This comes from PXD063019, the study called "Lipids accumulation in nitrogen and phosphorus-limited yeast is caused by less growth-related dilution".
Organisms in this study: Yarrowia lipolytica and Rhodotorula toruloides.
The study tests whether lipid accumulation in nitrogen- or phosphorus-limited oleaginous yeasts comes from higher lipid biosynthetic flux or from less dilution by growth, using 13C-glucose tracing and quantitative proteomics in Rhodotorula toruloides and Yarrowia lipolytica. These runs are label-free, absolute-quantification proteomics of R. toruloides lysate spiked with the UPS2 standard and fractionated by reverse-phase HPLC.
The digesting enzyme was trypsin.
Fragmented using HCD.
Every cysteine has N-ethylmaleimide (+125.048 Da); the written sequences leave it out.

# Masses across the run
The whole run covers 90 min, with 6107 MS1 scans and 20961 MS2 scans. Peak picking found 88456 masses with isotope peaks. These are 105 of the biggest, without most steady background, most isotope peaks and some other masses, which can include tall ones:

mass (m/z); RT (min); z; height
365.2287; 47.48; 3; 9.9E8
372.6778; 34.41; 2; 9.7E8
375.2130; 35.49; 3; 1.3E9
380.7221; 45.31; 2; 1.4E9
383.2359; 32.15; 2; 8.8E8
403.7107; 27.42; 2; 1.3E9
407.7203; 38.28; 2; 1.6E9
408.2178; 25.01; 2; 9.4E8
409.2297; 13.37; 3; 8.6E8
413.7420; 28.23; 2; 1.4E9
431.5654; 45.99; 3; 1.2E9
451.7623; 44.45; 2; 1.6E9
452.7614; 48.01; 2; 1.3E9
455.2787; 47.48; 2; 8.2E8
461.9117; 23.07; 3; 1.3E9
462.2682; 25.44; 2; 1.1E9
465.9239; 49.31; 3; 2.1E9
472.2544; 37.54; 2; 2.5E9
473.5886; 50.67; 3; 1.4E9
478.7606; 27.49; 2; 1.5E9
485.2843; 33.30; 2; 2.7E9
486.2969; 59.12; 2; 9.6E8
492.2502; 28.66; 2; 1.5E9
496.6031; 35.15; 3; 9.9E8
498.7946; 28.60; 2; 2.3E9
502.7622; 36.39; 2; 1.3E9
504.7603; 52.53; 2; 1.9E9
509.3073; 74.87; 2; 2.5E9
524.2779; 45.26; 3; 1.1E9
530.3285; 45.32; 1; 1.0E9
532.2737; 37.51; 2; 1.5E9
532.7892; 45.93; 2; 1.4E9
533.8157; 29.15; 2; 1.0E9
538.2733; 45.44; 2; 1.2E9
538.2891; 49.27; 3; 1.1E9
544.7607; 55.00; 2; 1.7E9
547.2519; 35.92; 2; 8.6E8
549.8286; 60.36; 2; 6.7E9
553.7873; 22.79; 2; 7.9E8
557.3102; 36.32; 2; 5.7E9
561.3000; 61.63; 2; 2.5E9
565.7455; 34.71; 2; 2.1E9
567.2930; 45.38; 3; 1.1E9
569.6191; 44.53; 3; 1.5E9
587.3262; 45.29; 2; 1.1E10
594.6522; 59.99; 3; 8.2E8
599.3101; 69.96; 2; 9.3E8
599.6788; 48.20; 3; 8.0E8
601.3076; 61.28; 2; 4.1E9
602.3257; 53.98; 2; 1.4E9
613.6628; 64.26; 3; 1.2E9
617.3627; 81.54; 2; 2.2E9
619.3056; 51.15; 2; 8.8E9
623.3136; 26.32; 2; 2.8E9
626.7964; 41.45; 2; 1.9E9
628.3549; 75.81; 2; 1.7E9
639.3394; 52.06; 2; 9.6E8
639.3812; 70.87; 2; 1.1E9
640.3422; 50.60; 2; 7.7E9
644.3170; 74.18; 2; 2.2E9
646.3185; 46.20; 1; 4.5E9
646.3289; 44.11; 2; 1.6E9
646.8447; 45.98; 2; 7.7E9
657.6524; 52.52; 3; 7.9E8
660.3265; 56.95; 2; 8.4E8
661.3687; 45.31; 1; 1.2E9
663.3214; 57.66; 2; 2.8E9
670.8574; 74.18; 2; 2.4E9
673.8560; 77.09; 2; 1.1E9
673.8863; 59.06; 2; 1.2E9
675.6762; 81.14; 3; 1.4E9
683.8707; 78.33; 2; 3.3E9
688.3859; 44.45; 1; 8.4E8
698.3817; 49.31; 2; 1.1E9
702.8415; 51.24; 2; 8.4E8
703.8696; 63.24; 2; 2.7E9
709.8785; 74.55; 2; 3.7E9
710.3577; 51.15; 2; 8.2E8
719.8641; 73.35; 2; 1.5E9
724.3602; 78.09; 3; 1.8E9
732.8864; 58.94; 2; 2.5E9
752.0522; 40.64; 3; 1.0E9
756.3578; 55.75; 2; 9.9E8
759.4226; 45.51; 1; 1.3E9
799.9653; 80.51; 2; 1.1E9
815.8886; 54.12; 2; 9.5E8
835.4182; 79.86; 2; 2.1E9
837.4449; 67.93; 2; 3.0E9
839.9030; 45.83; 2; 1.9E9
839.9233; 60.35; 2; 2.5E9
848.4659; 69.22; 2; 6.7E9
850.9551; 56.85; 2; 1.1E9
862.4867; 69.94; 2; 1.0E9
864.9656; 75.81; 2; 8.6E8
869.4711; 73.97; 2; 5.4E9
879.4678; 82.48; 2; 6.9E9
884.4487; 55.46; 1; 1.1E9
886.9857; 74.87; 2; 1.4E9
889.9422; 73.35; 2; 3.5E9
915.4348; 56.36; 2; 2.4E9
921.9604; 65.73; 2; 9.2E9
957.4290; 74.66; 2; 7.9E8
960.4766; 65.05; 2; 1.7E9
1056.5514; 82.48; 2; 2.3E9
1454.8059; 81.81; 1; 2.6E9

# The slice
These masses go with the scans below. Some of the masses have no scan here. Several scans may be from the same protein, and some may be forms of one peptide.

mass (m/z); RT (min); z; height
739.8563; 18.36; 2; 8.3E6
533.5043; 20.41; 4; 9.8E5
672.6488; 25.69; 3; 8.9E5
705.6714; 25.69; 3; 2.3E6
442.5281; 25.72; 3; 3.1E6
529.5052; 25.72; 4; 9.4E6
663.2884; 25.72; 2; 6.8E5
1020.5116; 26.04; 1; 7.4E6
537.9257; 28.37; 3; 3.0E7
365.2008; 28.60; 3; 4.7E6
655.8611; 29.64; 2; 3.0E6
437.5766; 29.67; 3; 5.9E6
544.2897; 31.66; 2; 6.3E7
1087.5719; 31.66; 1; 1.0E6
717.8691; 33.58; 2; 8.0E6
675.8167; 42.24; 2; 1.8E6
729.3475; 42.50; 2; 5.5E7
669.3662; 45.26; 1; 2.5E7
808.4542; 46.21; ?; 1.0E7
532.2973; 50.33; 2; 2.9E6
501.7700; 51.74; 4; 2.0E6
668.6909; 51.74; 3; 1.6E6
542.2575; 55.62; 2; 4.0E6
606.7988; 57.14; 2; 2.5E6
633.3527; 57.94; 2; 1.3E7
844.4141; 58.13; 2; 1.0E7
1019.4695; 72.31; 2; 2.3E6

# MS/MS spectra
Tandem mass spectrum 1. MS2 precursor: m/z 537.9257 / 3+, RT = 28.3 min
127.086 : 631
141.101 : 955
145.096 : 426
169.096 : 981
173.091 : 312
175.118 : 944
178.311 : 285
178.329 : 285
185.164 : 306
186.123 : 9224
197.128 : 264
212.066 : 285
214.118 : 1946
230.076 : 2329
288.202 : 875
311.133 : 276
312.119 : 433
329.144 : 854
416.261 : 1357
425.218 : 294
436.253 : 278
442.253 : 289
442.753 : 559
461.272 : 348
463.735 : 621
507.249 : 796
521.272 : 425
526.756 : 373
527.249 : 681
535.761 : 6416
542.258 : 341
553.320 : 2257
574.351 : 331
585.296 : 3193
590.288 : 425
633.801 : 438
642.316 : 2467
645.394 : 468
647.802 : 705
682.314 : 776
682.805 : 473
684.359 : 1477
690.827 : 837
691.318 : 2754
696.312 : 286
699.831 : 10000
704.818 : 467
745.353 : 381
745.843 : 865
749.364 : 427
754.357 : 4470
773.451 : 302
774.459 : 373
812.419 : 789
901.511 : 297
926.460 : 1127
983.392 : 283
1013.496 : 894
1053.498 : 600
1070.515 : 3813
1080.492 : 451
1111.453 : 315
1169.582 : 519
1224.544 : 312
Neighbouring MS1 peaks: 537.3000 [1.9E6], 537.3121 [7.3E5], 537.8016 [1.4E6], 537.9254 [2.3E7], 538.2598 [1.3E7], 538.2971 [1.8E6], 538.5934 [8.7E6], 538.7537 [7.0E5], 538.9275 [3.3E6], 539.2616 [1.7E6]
Putative peptide: no confident match

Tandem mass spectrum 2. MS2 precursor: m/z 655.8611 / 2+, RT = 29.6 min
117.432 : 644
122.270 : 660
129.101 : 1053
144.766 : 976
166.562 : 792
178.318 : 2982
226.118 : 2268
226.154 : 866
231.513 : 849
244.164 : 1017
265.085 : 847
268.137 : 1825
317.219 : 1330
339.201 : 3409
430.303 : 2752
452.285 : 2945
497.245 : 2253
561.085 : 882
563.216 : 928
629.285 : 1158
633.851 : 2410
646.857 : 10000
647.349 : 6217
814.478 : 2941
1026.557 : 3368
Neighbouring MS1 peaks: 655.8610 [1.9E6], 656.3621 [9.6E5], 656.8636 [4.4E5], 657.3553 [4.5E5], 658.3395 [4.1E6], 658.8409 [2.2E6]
Putative peptide: QRPDVVVSTPGR
Estimated confidence: toss-up
From: RNA helicase (Rt10032_c01g0117, A0A511K6Y0), if the peptide is right
Labelled peaks: p-H2O²⁺ = 646.857, p-NH3²⁺ = 647.349, y(10) = 1026.557, y(8) = 814.478, b(4) = 497.245, b(2)-NH3 = 268.137

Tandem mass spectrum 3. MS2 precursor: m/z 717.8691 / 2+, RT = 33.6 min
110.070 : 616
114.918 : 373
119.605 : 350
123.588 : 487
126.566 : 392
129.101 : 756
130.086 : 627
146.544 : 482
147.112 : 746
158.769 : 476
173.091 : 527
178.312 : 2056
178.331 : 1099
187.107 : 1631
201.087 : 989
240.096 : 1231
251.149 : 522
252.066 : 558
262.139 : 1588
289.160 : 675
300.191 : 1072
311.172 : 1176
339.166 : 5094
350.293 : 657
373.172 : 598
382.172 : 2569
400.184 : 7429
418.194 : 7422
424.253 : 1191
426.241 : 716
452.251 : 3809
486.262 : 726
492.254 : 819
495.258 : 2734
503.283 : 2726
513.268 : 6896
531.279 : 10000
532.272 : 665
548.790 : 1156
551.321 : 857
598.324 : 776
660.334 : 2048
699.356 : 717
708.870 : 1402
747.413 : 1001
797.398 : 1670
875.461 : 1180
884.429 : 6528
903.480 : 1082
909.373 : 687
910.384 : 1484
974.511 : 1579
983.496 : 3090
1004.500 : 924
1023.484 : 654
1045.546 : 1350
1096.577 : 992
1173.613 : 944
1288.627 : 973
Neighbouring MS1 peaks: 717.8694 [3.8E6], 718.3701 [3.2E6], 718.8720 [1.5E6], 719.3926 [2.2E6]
Putative peptide: [-17.0265]-QQVLVSHGAAAQDK
Estimated confidence: near certain
From: Serine/threonine-protein kinase RIO1 (FGENESH: predicted gene_11.179, A0A0K3CM95)
Labelled peaks: y(9) = 884.429, b(3) = 339.166, b(4) = 452.251, y(10) = 983.496, y(7) = 660.334, y(8) = 797.398, y(2) = 262.139, b(10) = 974.511, p-H2O²⁺ = 708.870, b(11) = 1045.546, b(2) = 240.096, a(4) = 424.253, a(3) = 311.172, y(11)²⁺ = 548.790, b(9) = 903.480, int LVS = 300.191, y(11) = 1096.577, b(13) = 1288.627, b(12) = 1173.613, b(5) = 551.321, y(10)²⁺ = 492.254, y(12)²⁺ = 598.324, y(1)-H2O = 129.101, y(1) = 147.112, y(5) = 532.272, y(1)-NH3 = 130.086, imm H = 110.070, y(3)-NH3 = 373.172

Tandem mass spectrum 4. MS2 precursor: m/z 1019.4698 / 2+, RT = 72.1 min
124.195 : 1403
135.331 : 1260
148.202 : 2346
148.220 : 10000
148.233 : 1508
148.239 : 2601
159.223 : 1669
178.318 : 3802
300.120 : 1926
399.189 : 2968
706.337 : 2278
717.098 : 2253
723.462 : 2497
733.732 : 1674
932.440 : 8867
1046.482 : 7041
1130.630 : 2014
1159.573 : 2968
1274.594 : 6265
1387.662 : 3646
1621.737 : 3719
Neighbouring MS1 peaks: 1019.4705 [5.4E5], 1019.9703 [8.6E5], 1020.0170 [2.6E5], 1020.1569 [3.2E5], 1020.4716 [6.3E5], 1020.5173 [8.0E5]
Putative peptide: ETSVSM[+15.9949]LDINPEMLEEGK
Estimated confidence: very likely
From: 2-methoxy-6-polyprenyl-1,4-benzoquinol methylase, mitochondrial (COQ5, A0A061B129)
Labelled peaks: y(8) = 932.440, y(9) = 1046.482, y(11) = 1274.594, y(14) = 1621.737, y(12) = 1387.662, b(4)-H2O = 399.189, y(10) = 1159.573, y(6) = 706.337, b(3)-H2O = 300.120

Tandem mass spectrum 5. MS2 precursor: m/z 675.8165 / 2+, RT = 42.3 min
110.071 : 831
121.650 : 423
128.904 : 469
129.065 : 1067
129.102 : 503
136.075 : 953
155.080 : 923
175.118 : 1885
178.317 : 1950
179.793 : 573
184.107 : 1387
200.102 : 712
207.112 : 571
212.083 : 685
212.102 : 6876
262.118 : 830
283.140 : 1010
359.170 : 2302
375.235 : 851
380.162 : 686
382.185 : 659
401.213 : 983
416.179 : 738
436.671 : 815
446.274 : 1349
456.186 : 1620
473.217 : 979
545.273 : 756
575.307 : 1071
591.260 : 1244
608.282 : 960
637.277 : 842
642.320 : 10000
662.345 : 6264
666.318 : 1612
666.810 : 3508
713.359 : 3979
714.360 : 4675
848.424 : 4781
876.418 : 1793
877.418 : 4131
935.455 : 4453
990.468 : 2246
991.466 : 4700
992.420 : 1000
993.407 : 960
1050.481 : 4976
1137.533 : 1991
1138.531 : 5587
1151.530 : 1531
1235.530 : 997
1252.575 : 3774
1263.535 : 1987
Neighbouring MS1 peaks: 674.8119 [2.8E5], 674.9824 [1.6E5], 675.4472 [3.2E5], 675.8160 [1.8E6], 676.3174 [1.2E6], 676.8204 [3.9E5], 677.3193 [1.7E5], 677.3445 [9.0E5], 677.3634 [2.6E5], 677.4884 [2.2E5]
Putative peptide: AGATDSWSEAVTR
Estimated confidence: near certain
From: Uncharacterized protein (AAT19DRAFT_11088, A0A2S9ZX50)
Labelled peaks: y(6) = 662.345, y(9) = 1050.481, y(7) = 848.424, y(8) = 935.455, p-H2O²⁺ = 666.810, y(1) = 175.118, y(10) = 1151.530, y(4) = 446.274, y(5) = 575.307, b(2) = 129.065, b(4)-H2O = 283.140, y(3) = 375.235, b(5) = 416.179, b(3) = 200.102

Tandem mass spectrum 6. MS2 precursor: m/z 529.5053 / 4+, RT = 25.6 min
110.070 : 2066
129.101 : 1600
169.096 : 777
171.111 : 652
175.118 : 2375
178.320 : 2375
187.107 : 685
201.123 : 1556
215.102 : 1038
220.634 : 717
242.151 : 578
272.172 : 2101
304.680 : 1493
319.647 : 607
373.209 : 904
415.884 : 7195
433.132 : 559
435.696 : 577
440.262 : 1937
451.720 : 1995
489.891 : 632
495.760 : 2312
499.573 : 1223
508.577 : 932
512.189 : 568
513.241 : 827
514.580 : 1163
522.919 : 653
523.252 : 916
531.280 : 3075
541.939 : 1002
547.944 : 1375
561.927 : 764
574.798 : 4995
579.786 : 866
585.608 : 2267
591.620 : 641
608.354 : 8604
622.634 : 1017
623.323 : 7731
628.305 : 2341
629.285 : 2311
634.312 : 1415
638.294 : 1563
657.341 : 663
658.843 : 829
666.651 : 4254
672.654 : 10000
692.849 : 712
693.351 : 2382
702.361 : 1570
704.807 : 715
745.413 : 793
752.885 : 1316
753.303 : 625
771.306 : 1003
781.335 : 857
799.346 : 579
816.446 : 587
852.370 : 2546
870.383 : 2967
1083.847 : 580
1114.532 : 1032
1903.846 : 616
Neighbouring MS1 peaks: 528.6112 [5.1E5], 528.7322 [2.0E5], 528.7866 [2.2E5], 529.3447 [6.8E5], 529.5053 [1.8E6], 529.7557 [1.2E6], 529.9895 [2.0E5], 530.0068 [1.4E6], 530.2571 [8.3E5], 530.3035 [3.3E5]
Putative peptide: VDQMHTSAPSASSAHPAPPAR
Estimated confidence: near certain
From: CLASP N-terminal domain-containing protein (FGENESH: predicted gene_1.386, A0A0K3C7R7)
Labelled peaks: y(20)³⁺ = 672.654, y(6) = 608.354, y(13)²⁺ = 623.323, y(13)³⁺ = 415.884, y(12)²⁺ = 574.798, y(11)²⁺ = 531.280, b(8) = 870.383, b(8)-H2O = 852.370, y(15)-H2O²⁺ = 693.351, y(1) = 175.118, y(10)²⁺ = 495.760, imm H = 110.070, y(4) = 440.262, y(15)²⁺ = 702.361, y(6)²⁺ = 304.680, y(19)³⁺ = 634.312, y(17)³⁺ = 547.944, y(16)²⁺ = 752.885, b(2) = 215.102, y(7)²⁺ = 373.209, b(7)-H2O = 781.335, y(14)²⁺ = 658.843, y(7) = 745.413, int AP = 169.096, y(4)²⁺ = 220.634, a(2) = 187.107, y(18)³⁺ = 591.620, y(8) = 816.446, b(7) = 799.346, b(8)²⁺ = 435.696

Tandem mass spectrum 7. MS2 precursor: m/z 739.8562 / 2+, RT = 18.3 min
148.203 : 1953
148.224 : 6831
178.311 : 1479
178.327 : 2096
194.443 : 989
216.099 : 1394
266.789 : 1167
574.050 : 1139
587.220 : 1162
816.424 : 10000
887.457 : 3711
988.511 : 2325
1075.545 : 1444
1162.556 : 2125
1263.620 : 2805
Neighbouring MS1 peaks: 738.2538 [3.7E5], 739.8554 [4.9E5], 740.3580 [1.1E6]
Putative peptide: SQTSSTAPTPSATSR
Estimated confidence: very likely
From: CLASP N-terminal domain-containing protein (FGENESH: predicted gene_1.386, A0A0K3C7R7)
Labelled peaks: y(8) = 816.424, y(9) = 887.457, y(13) = 1263.620, y(10) = 988.511, y(12) = 1162.556, y(11) = 1075.545, b(2) = 216.099

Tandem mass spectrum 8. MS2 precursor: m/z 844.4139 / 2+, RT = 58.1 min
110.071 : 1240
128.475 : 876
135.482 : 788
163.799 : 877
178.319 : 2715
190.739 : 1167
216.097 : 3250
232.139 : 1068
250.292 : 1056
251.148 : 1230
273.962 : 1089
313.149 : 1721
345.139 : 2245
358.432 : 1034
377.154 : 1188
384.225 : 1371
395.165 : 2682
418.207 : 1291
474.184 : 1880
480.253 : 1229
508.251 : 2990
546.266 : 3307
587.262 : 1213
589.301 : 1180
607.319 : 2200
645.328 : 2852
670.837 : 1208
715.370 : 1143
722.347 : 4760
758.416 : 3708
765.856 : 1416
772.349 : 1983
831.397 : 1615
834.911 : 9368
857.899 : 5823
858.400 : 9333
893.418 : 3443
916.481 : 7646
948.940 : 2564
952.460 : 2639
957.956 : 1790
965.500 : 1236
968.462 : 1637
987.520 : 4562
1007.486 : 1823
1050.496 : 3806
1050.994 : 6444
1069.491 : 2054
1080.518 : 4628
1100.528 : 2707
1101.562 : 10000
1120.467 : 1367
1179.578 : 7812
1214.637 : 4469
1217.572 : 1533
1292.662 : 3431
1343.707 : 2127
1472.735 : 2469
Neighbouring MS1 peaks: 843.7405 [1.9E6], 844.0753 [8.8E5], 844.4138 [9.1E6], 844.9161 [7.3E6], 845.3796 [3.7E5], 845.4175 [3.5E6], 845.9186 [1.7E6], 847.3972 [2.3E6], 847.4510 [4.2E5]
Putative peptide: SQEELNAASLVQDAGR
Estimated confidence: near certain
From: non-specific serine/threonine protein kinase (FGENESH: predicted gene_13.12, A0A0K3CT02)
Labelled peaks: y(11) = 1101.562, y(9) = 916.481, y(10) = 987.520, y(12) = 1214.637, y(7) = 758.416, y(5) = 546.266, b(2) = 216.097, y(6) = 645.328, y(14) = 1472.735, b(3) = 345.139, y(13) = 1343.707, b(7) = 772.349, b(4) = 474.184, y(4) = 418.207, b(5) = 587.262, y(2) = 232.139

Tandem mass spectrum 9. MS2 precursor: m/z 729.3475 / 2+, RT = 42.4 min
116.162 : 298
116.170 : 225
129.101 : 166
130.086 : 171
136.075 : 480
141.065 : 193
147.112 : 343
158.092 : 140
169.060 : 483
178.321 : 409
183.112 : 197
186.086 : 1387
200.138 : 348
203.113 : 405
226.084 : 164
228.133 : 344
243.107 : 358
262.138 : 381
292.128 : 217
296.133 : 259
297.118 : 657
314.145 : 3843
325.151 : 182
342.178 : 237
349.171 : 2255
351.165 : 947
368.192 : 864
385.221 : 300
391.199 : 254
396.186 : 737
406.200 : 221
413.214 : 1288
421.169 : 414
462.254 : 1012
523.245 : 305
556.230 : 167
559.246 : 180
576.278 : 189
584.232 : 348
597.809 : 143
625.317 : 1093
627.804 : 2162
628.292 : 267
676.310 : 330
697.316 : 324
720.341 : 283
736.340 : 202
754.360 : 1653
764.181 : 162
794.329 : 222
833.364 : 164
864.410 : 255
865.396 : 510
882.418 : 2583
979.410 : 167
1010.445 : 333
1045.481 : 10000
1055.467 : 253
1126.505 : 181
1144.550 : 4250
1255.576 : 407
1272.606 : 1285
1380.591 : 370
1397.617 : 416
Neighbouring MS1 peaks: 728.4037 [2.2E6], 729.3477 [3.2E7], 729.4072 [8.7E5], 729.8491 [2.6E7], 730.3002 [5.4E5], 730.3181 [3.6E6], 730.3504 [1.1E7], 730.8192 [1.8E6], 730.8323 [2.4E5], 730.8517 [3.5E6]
Putative peptide: ANQVYQEYISDK
Estimated confidence: near certain
From: DNA/RNA-binding protein Kin17 containing protein (Rt10032_c12g4823, A0A511KLQ5)
Labelled peaks: y(8) = 1045.481, y(9) = 1144.550, b(3) = 314.145, y(7) = 882.418, y(3) = 349.171, y(10)-H2O²⁺ = 627.804, y(6) = 754.360, b(2) = 186.086, b(4) = 413.214, y(10) = 1272.606, y(5) = 625.317, y(4) = 462.254, b(4)-NH3 = 396.186, b(3)-NH3 = 297.118, y(7)-NH3 = 865.396, b(2)-NH3 = 169.060, imm Y = 136.075, int YQE = 421.169, y(10)-NH3 = 1255.576, y(2) = 262.138, int NQ = 243.107, int YQEY = 584.232, int QV-CO = 200.138, int QV = 228.133, y(1) = 147.112, y(8)²⁺ = 523.245, a(4) = 385.221, p-H2O²⁺ = 720.341, y(10)-NH3²⁺ = 628.292, b(3)-H2O = 296.133, y(7)-H2O = 864.410, int QVY = 391.199, int NQV = 342.178, int YQ = 292.128, b(5) = 576.278, b(5)-NH3 = 559.246, y(1)-NH3 = 130.086, b(8)-NH3 = 979.410, y(1)-H2O = 129.101, a(2) = 158.092

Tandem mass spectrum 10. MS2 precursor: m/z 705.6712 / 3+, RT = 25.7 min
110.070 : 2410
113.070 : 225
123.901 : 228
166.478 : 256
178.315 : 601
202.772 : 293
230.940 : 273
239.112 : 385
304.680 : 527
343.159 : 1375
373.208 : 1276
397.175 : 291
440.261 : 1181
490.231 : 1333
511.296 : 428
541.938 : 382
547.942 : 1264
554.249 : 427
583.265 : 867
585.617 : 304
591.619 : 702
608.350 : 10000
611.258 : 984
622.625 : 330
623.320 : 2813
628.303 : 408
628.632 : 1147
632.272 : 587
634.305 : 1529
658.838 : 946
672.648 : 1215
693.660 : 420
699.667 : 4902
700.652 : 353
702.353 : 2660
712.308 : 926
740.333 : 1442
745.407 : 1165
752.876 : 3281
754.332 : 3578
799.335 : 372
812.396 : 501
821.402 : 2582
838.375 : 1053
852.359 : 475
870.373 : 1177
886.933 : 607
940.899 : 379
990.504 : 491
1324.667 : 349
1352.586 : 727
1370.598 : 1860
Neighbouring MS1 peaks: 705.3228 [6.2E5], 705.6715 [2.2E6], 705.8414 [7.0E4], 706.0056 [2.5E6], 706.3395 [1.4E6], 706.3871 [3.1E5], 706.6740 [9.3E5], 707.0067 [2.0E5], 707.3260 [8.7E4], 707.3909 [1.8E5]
Same neutral mass as scan 6, at another charge and at about the same time. Shared peaks include scan 6's y(7)²⁺, y(13)²⁺, y(14)²⁺, y(15)²⁺, y(16)²⁺, y(18)³⁺, y(19)³⁺ and y(20)³⁺.
Putative peptide: VDQMHTSAPSASSAHPAPPAR
Estimated confidence: near certain
From: CLASP N-terminal domain-containing protein (FGENESH: predicted gene_1.386, A0A0K3C7R7)
Labelled peaks: y(6) = 608.350, p-H2O³⁺ = 699.667, b(15)²⁺ = 754.332, y(16)²⁺ = 752.876, y(13)²⁺ = 623.320, y(15)²⁺ = 702.353, y(17)²⁺ = 821.402, imm H = 110.070, b(14) = 1370.598, y(19)³⁺ = 634.305, b(3) = 343.159, y(7)²⁺ = 373.208, y(20)³⁺ = 672.648, y(4) = 440.261, b(8) = 870.373, y(7) = 745.407, b(17)²⁺ = 838.375, b(5) = 611.258, y(14)²⁺ = 658.838, b(6) = 712.308, a(5) = 583.265, b(14)-H2O = 1352.586, y(18)³⁺ = 591.619, y(18)²⁺ = 886.933, y(6)²⁺ = 304.680, y(17)-H2O²⁺ = 812.396, y(10) = 990.504, b(8)-H2O = 852.359, y(5) = 511.296, b(11)-H2O²⁺ = 554.249, int HT = 239.112, b(7) = 799.335

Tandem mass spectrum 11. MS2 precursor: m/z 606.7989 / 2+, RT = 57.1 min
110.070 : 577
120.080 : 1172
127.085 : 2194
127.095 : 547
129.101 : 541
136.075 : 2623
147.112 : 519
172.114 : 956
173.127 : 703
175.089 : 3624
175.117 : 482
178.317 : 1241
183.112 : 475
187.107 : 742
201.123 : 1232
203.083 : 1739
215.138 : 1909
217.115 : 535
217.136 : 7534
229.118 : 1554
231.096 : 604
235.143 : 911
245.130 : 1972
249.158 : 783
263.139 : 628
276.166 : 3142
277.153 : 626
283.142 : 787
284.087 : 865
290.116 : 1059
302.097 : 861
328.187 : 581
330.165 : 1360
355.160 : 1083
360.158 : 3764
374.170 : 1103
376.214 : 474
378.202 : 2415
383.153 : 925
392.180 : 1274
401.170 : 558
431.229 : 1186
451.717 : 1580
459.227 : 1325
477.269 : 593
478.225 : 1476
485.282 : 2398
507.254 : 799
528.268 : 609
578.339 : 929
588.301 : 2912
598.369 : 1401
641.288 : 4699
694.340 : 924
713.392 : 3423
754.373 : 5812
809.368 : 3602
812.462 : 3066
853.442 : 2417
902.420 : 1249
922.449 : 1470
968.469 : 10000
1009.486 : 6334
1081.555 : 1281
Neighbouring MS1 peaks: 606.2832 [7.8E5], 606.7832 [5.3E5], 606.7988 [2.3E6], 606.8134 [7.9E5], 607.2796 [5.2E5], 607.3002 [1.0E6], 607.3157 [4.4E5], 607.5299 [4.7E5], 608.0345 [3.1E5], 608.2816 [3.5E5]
Putative peptide: MIDVLYSDTR
Estimated confidence: near certain
From: Fungal specific transcription factor domain-domain containing protein (FGENESH: predicted gene_11.131, A0A0K3CJF2)
Labelled peaks: y(8) = 968.469, a(2) = 217.136, y(6) = 754.373, y(5) = 641.288, b(3) = 360.158, y(2) = 276.166, imm Y = 136.075, y(7) = 853.442, b(2) = 245.130, int ID = 229.118, y(4) = 478.225, b(4) = 459.227, y(9) = 1081.555, int ID-CO = 201.123, a(4) = 431.229, y(3)-NH3 = 374.170, int LY-CO = 249.158, int LY = 277.153, int IDV = 328.187, y(1) = 175.117
Probable second peptide in the scan: EGDVVDLPGVGR [z=2] - b(3) = 302.097, y(5) = 485.282, y(6) = 598.369, y(7) = 713.392, y(8) = 812.462

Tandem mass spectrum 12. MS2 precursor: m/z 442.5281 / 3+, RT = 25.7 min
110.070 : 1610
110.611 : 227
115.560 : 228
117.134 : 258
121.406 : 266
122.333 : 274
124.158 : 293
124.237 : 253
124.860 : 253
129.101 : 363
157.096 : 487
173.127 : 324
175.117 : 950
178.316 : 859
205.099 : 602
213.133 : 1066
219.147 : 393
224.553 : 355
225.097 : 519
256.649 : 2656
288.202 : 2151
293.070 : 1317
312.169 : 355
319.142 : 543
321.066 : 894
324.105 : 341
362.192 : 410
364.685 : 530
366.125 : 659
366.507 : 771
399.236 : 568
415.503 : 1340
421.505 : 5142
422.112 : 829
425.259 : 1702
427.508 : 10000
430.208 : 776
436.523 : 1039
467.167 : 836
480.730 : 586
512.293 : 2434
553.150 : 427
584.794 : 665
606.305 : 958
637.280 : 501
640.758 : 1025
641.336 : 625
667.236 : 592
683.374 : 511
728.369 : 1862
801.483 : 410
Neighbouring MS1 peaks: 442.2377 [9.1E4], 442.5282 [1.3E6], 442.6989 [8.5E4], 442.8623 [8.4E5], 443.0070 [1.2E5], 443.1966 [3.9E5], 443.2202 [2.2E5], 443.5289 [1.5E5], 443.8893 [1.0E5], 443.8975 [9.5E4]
Putative peptide: CHTMSESHLR
Estimated confidence: near certain
From: DNA/RNA-binding protein Kin17 containing protein (Rt10032_c12g4823, A0A511KLQ5)
Labelled peaks: y(4)²⁺ = 256.649, y(4) = 512.293, y(2) = 288.202, y(6) = 728.369, y(3) = 425.259, imm H = 110.070, y(3)²⁺ = 213.133, p-H2O³⁺ = 436.523, y(1) = 175.117, b(3) = 467.167, y(7)²⁺ = 430.208, y(9)³⁺ = 366.507, b(2) = 366.125, y(5) = 641.336, b(5)-H2O = 667.236, y(8)²⁺ = 480.730, y(6)²⁺ = 364.685, y(5)-H2O²⁺ = 312.169

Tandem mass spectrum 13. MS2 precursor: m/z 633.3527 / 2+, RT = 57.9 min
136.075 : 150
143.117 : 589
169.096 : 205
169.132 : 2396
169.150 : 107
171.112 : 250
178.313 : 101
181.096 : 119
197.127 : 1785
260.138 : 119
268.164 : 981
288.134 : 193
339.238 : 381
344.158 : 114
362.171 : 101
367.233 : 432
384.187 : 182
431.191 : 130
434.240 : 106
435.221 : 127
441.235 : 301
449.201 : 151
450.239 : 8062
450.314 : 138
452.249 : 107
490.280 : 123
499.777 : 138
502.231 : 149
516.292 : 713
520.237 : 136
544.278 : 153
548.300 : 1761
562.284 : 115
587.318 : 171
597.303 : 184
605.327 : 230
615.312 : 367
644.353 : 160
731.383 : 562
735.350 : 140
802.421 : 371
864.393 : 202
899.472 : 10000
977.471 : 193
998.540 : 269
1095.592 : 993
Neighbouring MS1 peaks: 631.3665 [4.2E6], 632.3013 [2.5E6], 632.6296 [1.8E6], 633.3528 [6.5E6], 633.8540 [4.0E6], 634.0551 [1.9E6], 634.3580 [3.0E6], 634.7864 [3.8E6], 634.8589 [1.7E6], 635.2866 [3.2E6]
Putative peptide: GIPVPASQPPFR
Estimated confidence: near certain
From: BY PROTMAP: gi|472581631|gb|EMS19359.1| Rab escort protein [Rhodosporidium toruloides NP11] gi|647403018|emb|CDR49192.1| RHTO0S24e00386g1_1 [Rhodosporidium toruloides] (FGENESH: predicted gene_9.497, A0A0K3CLI3)
Labelled peaks: y(8) = 899.472, y(8)²⁺ = 450.239, int PV-CO = 169.132, int PV = 197.127, y(10)²⁺ = 548.300, y(10) = 1095.592, b(3) = 268.164, y(4) = 516.292, a(2) = 143.117, y(6) = 731.383, b(4) = 367.233, a(4) = 339.238, y(7) = 802.421, y(8)-H2O²⁺ = 441.235, y(9) = 998.540, b(2) = 171.112, int PA = 169.096, int PASQ = 384.187, y(5) = 644.353, y(9)²⁺ = 499.777, int PVPAS = 452.249

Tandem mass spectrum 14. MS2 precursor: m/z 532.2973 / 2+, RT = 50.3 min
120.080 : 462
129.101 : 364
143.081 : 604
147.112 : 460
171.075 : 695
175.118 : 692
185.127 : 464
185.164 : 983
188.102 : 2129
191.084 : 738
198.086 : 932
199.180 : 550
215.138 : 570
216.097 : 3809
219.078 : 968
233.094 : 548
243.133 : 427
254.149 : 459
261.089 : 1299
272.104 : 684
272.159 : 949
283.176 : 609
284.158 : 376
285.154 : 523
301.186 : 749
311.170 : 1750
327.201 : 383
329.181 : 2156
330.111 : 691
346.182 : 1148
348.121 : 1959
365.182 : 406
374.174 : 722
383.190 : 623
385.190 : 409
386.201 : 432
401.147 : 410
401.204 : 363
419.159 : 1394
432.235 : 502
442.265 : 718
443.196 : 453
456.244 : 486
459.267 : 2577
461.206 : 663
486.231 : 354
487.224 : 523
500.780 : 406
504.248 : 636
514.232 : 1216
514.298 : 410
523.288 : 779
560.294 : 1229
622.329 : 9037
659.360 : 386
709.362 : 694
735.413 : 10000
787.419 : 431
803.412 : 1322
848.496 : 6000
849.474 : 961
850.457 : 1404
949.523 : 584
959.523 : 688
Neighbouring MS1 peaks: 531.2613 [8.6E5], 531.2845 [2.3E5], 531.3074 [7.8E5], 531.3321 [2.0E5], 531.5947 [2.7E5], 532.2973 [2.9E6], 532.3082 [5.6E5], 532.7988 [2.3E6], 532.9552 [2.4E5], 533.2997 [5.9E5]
Putative peptide: NTLLYINGR
Estimated confidence: near certain
From: Vacuolar protein sorting-associated protein 35 (RHTO0S_17e01596g, A0A061BEH6)
Labelled peaks: y(6) = 735.413, y(5) = 622.329, y(7) = 848.496, b(2) = 216.097, y(4) = 459.267, b(3) = 329.181, a(2) = 188.102, b(3)-H2O = 311.170, y(3) = 346.182, b(2)-H2O = 198.086, p-H2O²⁺ = 523.288, a(3) = 301.186, b(4) = 442.265, y(1) = 175.118, int TL = 215.138, int ING = 285.154

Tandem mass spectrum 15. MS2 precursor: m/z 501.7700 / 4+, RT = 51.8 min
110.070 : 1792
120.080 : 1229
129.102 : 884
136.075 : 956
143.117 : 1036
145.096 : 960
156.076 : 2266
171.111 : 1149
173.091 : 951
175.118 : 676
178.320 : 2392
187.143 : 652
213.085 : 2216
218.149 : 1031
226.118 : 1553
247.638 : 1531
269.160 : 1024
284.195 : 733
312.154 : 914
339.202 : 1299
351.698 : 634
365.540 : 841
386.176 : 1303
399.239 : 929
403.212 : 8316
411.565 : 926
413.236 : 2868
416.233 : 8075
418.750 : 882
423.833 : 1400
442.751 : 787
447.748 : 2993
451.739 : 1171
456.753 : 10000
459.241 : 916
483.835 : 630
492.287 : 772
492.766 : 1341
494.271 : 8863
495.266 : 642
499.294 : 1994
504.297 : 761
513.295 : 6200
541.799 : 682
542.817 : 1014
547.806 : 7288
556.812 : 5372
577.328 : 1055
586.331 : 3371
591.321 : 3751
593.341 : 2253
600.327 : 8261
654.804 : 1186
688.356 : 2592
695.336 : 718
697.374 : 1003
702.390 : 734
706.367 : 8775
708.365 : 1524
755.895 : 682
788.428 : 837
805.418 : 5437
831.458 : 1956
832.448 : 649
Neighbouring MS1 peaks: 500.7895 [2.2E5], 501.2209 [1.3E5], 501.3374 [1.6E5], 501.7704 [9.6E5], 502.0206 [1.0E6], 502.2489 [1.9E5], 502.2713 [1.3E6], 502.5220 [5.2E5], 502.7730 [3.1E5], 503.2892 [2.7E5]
Putative peptide: RRPSASGLSLSSPDVPQLH
Estimated confidence: near certain
From: non-specific serine/threonine protein kinase (FGENESH: predicted gene_13.12, A0A0K3CT02)
Labelled peaks: b(9)²⁺ = 456.753, y(4) = 494.271, b(14)²⁺ = 706.367, y(7)²⁺ = 403.212, b(12)²⁺ = 600.327, b(11)-H2O²⁺ = 547.806, b(10)²⁺ = 513.295, y(7) = 805.418, b(11)²⁺ = 556.812, b(12)-H2O²⁺ = 591.321, b(9)-H2O²⁺ = 447.748, b(8)²⁺ = 413.236, y(1) = 156.076, y(5) = 593.341, int PD = 213.085, imm H = 110.070, int PQ = 226.118, y(4)²⁺ = 247.638, y(6) = 708.365, int PQL = 339.202, int GL = 171.111, int GL-CO = 143.117, y(2) = 269.160, int PDV = 312.154, b(15)²⁺ = 755.895

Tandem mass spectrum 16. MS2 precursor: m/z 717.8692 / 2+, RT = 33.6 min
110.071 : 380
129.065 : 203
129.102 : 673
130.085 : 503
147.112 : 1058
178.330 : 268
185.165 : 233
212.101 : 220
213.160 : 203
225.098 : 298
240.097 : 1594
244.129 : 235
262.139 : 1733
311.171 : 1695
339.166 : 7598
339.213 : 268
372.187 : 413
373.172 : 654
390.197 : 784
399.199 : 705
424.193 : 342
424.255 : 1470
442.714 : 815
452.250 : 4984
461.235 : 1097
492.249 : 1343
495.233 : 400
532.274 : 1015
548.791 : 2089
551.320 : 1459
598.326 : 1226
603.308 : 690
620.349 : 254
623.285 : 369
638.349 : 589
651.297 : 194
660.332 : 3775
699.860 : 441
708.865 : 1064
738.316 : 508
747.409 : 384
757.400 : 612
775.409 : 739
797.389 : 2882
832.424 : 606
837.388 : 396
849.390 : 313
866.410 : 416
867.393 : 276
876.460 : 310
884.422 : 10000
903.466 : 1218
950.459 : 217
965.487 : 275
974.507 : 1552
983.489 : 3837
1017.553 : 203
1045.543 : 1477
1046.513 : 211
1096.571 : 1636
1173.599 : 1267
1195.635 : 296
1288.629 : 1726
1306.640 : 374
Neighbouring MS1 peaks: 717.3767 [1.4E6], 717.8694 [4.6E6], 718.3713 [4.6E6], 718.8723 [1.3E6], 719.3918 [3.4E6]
The same precursor as scan 3 and at about the same time. Recurring here: scan 3's y(7), y(8), y(9), y(10), y(10)²⁺, y(11), y(11)²⁺ and y(12)²⁺.
Putative peptide: [-17.0265]-QQVLVSHGAAAQDK
Estimated confidence: near certain
From: Serine/threonine-protein kinase RIO1 (FGENESH: predicted gene_11.179, A0A0K3CM95)
Labelled peaks: y(9) = 884.422, b(3) = 339.166, b(4) = 452.250, y(10) = 983.489, y(7) = 660.332, y(8) = 797.389, y(11)²⁺ = 548.791, y(2) = 262.139, b(13) = 1288.629, a(3) = 311.171, y(11) = 1096.571, b(2) = 240.097, b(10) = 974.507, b(11) = 1045.543, a(4) = 424.255, b(5) = 551.320, y(10)²⁺ = 492.249, b(12) = 1173.599, y(12)²⁺ = 598.326, b(9) = 903.466, y(4) = 461.235, p-H2O²⁺ = 708.865, y(1) = 147.112, y(5) = 532.274, y(9)²⁺ = 442.714, y(3) = 390.197, b(7) = 775.409, y(8)²⁺ = 399.199, y(6) = 603.308, y(1)-H2O = 129.102, y(3)-NH3 = 373.172, b(7)-H2O = 757.400, b(8) = 832.424, b(6) = 638.349, y(1)-NH3 = 130.085, y(9)-H2O = 866.410, y(3)-H2O = 372.187, a(7) = 747.409, imm H = 110.071, int SH = 225.098, y(12) = 1195.635, y(9)-NH3 = 867.393, y(10)-H2O = 965.487, y(2)-H2O = 244.129, int VL-CO = 185.165, a(2) = 212.101, int GA = 129.065, int VL = 213.160, a(11) = 1017.553

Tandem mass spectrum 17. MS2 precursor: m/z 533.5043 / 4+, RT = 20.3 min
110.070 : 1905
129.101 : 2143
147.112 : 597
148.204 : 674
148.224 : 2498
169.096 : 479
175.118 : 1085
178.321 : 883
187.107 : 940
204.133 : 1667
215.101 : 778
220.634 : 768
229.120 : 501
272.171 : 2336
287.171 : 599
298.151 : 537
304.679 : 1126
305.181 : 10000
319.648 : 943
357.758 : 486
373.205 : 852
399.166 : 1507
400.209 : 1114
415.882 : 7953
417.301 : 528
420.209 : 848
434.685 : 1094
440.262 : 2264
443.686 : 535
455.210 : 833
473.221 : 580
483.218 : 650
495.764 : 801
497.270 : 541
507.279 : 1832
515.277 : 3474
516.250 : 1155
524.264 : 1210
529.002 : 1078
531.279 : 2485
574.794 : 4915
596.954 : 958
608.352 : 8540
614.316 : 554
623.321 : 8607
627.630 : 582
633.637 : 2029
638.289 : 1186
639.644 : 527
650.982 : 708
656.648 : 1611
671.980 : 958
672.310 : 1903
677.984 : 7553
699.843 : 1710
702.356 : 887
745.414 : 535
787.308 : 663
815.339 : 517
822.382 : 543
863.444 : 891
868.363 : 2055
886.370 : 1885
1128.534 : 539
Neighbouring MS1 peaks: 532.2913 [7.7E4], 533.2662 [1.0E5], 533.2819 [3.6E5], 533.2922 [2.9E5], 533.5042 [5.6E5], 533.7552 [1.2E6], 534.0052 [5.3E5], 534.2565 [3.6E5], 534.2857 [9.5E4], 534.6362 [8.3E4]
Compared with scan 6, this peptide measures about 16.00 Da heavier. Shared peaks include that scan's y(7), y(7)²⁺, y(10)²⁺, y(11)²⁺, y(12)²⁺, y(13)²⁺, y(13)³⁺ and y(15)²⁺. Shifted by that mass, divided by the ion's charge: scan 6's b(7) to 815.339, b(8) to 886.370, b(8)²⁺ to 443.686, y(18)³⁺ to 596.954, y(19)³⁺ to 639.644.
Putative peptide: VDQM[+15.9949]HTSAPSASSAHPAPPAR
Estimated confidence: near certain
From: CLASP N-terminal domain-containing protein (FGENESH: predicted gene_1.386, A0A0K3C7R7)
Labelled peaks: y(13)²⁺ = 623.321, y(6) = 608.352, y(13)³⁺ = 415.882, y(20)³⁺ = 677.984, y(12)²⁺ = 574.794, y(11)²⁺ = 531.279, y(4) = 440.262, b(8)-H2O = 868.363, imm H = 110.070, b(8) = 886.370, b(7)-H2O²⁺ = 399.166, y(6)²⁺ = 304.679, y(8)-NH3²⁺ = 400.209, b(8)-H2O²⁺ = 434.685, y(1) = 175.118, p-H2O⁴⁺ = 529.002, y(18)³⁺ = 596.954, a(2) = 187.107, y(15)²⁺ = 702.356, y(7)²⁺ = 373.205, y(10)²⁺ = 495.764, b(2) = 215.101, y(4)²⁺ = 220.634, b(9)-H2O²⁺ = 483.218, y(13)-H2O²⁺ = 614.316, b(8)²⁺ = 443.686, y(7) = 745.414, y(19)³⁺ = 639.644, b(7) = 815.339, int AP = 169.096

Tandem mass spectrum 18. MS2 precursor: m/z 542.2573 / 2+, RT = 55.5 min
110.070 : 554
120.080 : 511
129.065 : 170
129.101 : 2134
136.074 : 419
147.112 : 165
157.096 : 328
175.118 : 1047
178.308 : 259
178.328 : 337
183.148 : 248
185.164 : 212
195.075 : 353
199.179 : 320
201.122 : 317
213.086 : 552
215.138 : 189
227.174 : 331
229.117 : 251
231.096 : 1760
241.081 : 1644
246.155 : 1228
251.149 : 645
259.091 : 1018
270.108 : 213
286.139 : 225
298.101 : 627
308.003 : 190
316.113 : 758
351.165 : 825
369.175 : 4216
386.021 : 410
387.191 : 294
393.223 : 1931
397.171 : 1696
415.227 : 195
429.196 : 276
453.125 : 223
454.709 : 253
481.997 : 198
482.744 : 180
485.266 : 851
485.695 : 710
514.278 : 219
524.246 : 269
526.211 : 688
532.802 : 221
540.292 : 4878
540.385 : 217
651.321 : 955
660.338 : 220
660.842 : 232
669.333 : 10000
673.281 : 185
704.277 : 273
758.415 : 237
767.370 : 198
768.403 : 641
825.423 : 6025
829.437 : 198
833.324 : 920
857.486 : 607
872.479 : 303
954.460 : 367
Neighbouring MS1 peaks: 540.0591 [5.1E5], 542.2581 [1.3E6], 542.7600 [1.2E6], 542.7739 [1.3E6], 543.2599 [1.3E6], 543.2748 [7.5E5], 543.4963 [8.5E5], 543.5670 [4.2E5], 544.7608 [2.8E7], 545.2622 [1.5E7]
Putative peptide: EEGVEFFAR
Estimated confidence: near certain
From: BY PROTMAP: gi|472581631|gb|EMS19359.1| Rab escort protein [Rhodosporidium toruloides NP11] gi|647403018|emb|CDR49192.1| RHTO0S24e00386g1_1 [Rhodosporidium toruloides] (FGENESH: predicted gene_9.497, A0A0K3CLI3)
Labelled peaks: y(5) = 669.333, y(7) = 825.423, y(4) = 540.292, int GV-CO = 129.101, y(3) = 393.223, a(2) = 231.096, b(4)-H2O = 397.171, b(2)-H2O = 241.081, y(2) = 246.155, y(1) = 175.118, b(2) = 259.091, y(5)-H2O = 651.321, b(3) = 316.113, b(5)-H2O = 526.211, y(6) = 768.403, b(3)-H2O = 298.101, imm F = 120.080, y(8) = 954.460, int GV = 157.096, int VE-CO = 201.122, int VE = 229.117, int EGV = 286.139, b(6)-H2O = 673.281

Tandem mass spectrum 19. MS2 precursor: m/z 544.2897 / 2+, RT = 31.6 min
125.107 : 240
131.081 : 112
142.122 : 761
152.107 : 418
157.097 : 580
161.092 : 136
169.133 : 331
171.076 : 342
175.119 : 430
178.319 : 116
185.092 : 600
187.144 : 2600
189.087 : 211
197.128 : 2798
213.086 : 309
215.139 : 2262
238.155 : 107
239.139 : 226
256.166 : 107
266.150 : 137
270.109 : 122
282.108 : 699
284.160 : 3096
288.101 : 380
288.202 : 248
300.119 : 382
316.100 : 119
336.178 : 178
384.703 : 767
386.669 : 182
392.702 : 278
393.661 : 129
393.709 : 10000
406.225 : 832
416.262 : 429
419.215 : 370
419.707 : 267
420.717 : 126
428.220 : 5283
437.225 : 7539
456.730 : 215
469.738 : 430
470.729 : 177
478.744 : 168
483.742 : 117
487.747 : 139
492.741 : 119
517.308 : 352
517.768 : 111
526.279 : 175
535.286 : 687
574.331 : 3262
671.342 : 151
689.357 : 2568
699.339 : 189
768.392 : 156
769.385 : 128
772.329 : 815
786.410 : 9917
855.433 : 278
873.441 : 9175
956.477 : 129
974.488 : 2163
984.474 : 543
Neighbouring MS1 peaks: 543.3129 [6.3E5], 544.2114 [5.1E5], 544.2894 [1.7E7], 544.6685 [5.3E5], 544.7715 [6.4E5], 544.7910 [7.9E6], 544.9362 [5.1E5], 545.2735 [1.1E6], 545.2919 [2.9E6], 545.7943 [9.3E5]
Putative peptide: LTSPDGTQLR
Estimated confidence: near certain
From: Chalcone-flavanone isomerase-domain containing protein (FGENESH: predicted gene_9.221, A0A0K3CH23)
Labelled peaks: y(7)²⁺ = 393.709, y(7) = 786.410, y(8) = 873.441, y(8)²⁺ = 437.225, y(8)-H2O²⁺ = 428.220, y(5) = 574.331, b(3)-H2O = 284.160, b(2)-H2O = 197.128, a(2) = 187.144, y(6) = 689.357, b(2) = 215.139, y(9) = 974.488, y(7)-H2O²⁺ = 384.703, int SPD-H2O = 282.108, p-H2O²⁺ = 535.286, int SP = 185.092, int SP-CO = 157.097, y(1) = 175.119, y(3) = 416.262, int SPD = 300.119, y(4) = 517.308, int TS-H2O = 171.076, int PD = 213.086, y(8)-H2O = 855.433, y(2) = 288.202, int TS = 189.087, y(6)-H2O²⁺ = 336.178, y(9)-H2O²⁺ = 478.744, y(7)-H2O = 768.392, y(6)-H2O = 671.342, y(9)²⁺ = 487.747, int TS-CO = 161.092, y(9)-H2O = 956.477, y(7)-NH3 = 769.385, int PDG = 270.109

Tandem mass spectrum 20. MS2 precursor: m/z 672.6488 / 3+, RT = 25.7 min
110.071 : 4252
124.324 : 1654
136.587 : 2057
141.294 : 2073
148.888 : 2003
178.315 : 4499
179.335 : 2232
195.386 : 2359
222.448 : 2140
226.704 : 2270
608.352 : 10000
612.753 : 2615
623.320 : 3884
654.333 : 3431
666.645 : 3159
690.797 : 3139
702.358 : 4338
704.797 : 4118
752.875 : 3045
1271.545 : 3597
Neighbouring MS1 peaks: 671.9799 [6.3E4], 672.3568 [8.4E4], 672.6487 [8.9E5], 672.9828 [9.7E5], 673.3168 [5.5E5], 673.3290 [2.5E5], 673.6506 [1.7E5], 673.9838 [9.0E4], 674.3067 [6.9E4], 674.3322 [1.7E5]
Relative to scan 10, the neutral mass is about 99.07 Da lighter. The two peak together, so the shorter may have broken off the longer in the ion source. Recurring here: scan 10's y(6), y(13)²⁺, y(15)²⁺ and y(16)²⁺. Shifted by that mass, divided by the ion's charge: that scan's b(14) to 1271.545 (b(13) here), b(15)²⁺ to 704.797 (b(14)²⁺ here).
Putative peptide: DQMHTSAPSASSAHPAPPAR
Estimated confidence: very likely
From: CLASP N-terminal domain-containing protein (FGENESH: predicted gene_1.386, A0A0K3C7R7)
Labelled peaks: y(6) = 608.352, y(15)²⁺ = 702.358, imm H = 110.071, b(14)²⁺ = 704.797, y(13)²⁺ = 623.320, b(13) = 1271.545, p-H2O³⁺ = 666.645, y(16)²⁺ = 752.875

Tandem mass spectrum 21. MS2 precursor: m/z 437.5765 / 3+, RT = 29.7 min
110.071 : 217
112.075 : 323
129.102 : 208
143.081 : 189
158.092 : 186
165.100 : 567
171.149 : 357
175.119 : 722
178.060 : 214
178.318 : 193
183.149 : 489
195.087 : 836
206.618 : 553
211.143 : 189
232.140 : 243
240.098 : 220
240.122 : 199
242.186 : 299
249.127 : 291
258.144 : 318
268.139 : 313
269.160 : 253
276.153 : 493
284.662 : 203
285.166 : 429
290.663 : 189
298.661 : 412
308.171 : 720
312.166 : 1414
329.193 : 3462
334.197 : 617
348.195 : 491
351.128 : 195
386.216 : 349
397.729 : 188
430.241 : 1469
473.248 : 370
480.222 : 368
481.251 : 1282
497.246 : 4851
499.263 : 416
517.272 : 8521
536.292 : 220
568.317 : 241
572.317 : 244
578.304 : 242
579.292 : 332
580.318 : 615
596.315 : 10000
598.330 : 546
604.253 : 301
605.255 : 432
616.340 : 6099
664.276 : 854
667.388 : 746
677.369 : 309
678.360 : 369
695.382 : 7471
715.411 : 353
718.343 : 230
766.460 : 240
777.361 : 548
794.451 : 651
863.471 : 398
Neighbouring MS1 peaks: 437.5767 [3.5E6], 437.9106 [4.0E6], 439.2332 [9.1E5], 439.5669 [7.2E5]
Putative peptide: QRPDVVVSTPGR
Estimated confidence: near certain
From: RNA helicase (Rt10032_c01g0117, A0A511K6Y0)
Labelled peaks: b(5) = 596.315, y(5) = 517.272, b(6) = 695.382, y(6) = 616.340, b(4) = 497.246, y(3) = 329.193, y(4) = 430.241, y(3)-NH3 = 312.166, a(6) = 667.388, y(1) = 175.119, b(7) = 794.451, y(3)²⁺ = 165.100, y(4)-H2O²⁺ = 206.618, y(6)-H2O = 598.330, b(6)²⁺ = 348.195, b(2) = 285.166, y(5)-H2O = 499.263, b(5)²⁺ = 298.661, b(8)-H2O = 863.471, b(6)-NH3 = 678.360, b(4)-NH3 = 480.222, y(7) = 715.411, b(5)-NH3 = 579.292, b(2)-NH3 = 268.139, b(6)-H2O = 677.369, b(4)²⁺ = 249.127, y(2) = 232.140, b(5)-H2O = 578.304, a(5) = 568.317, a(7) = 766.460, b(4)-H2O²⁺ = 240.122, b(7)²⁺ = 397.729, y(1)-NH3 = 158.092

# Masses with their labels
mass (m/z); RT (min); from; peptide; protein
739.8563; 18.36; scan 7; SQTSSTAPTPSATSR; CLASP N-terminal domain-containing protein (A0A0K3C7R7)
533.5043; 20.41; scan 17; VDQM[+15.9949]HTSAPSASSAHPAPPAR; CLASP N-terminal domain-containing protein (A0A0K3C7R7)
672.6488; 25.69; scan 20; DQMHTSAPSASSAHPAPPAR; CLASP N-terminal domain-containing protein (A0A0K3C7R7)
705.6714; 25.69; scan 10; VDQMHTSAPSASSAHPAPPAR; CLASP N-terminal domain-containing protein (A0A0K3C7R7)
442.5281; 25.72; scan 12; CHTMSESHLR; DNA/RNA-binding protein Kin17 containing protein (A0A511KLQ5)
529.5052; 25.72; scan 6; VDQMHTSAPSASSAHPAPPAR; CLASP N-terminal domain-containing protein (A0A0K3C7R7)
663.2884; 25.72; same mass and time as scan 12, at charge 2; CHTMSESHLR; DNA/RNA-binding protein Kin17 containing protein (A0A511KLQ5)
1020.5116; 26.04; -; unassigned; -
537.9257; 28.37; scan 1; unassigned; -
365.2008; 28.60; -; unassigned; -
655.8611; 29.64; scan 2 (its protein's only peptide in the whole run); QRPDVVVSTPGR (uncertain); RNA helicase (A0A511K6Y0), if the peptide is right (rests on one peptide)
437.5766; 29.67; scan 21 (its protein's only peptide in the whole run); QRPDVVVSTPGR; RNA helicase (A0A511K6Y0) (rests on one peptide)
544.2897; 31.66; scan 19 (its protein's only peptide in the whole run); LTSPDGTQLR; Chalcone-flavanone isomerase-domain containing protein (A0A0K3CH23) (rests on one peptide)
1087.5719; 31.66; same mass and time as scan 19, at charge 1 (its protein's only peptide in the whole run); LTSPDGTQLR; Chalcone-flavanone isomerase-domain containing protein (A0A0K3CH23) (rests on one peptide)
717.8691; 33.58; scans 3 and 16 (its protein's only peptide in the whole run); [-17.0265]-QQVLVSHGAAAQDK; Serine/threonine-protein kinase RIO1 (A0A0K3CM95) (rests on one peptide)
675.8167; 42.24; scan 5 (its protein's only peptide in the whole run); AGATDSWSEAVTR; Uncharacterized protein (A0A2S9ZX50) (rests on one peptide)
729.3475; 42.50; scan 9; ANQVYQEYISDK; DNA/RNA-binding protein Kin17 containing protein (A0A511KLQ5)
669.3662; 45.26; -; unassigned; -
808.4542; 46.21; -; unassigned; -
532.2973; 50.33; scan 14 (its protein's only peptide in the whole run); NTLLYINGR; Vacuolar protein sorting-associated protein 35 (A0A061BEH6) (rests on one peptide)
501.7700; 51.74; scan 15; RRPSASGLSLSSPDVPQLH; non-specific serine/threonine protein kinase (A0A0K3CT02)
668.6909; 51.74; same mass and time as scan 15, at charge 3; RRPSASGLSLSSPDVPQLH; non-specific serine/threonine protein kinase (A0A0K3CT02)
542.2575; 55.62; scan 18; EEGVEFFAR; BY PROTMAP: gi|472581631|gb|EMS19359.1| Rab escort protein [Rhodosporidium toruloides NP11] gi|647403018|emb|CDR49192.1| RHTO0S24e00386g1_1 [Rhodosporidium toruloides] (A0A0K3CLI3)
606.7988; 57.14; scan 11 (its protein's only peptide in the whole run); MIDVLYSDTR; Fungal specific transcription factor domain-domain containing protein (A0A0K3CJF2) (rests on one peptide)
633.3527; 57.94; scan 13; GIPVPASQPPFR; BY PROTMAP: gi|472581631|gb|EMS19359.1| Rab escort protein [Rhodosporidium toruloides NP11] gi|647403018|emb|CDR49192.1| RHTO0S24e00386g1_1 [Rhodosporidium toruloides] (A0A0K3CLI3)
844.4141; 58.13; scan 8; SQEELNAASLVQDAGR; non-specific serine/threonine protein kinase (A0A0K3CT02)
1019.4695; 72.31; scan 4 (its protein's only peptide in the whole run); ETSVSM[+15.9949]LDINPEMLEEGK; COQ5 (rests on one peptide)

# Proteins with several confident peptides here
- Scans 6, 7, 10, 17 and 20: 3 peptides of CLASP N-terminal domain-containing protein (FGENESH: predicted gene_1.386, A0A0K3C7R7). These scans cover residues 249-269 and 478-492 of its 1398 residues.
- Scans 8 and 15: 2 peptides of non-specific serine/threonine protein kinase (FGENESH: predicted gene_13.12, A0A0K3CT02). These scans cover residues 20-38 and 334-349 of its 1148 residues.
- Scans 9 and 12: 2 peptides of DNA/RNA-binding protein Kin17 containing protein (Rt10032_c12g4823, A0A511KLQ5). These scans cover residues 376-385 and 424-435 of its 685 residues.
- Scans 13 and 18: 2 peptides of BY PROTMAP: gi|472581631|gb|EMS19359.1| Rab escort protein [Rhodosporidium toruloides NP11] gi|647403018|emb|CDR49192.1| RHTO0S24e00386g1_1 [Rhodosporidium toruloides] (FGENESH: predicted gene_9.497, A0A0K3CLI3). These scans cover residues 276-287 and 576-584 of its 595 residues.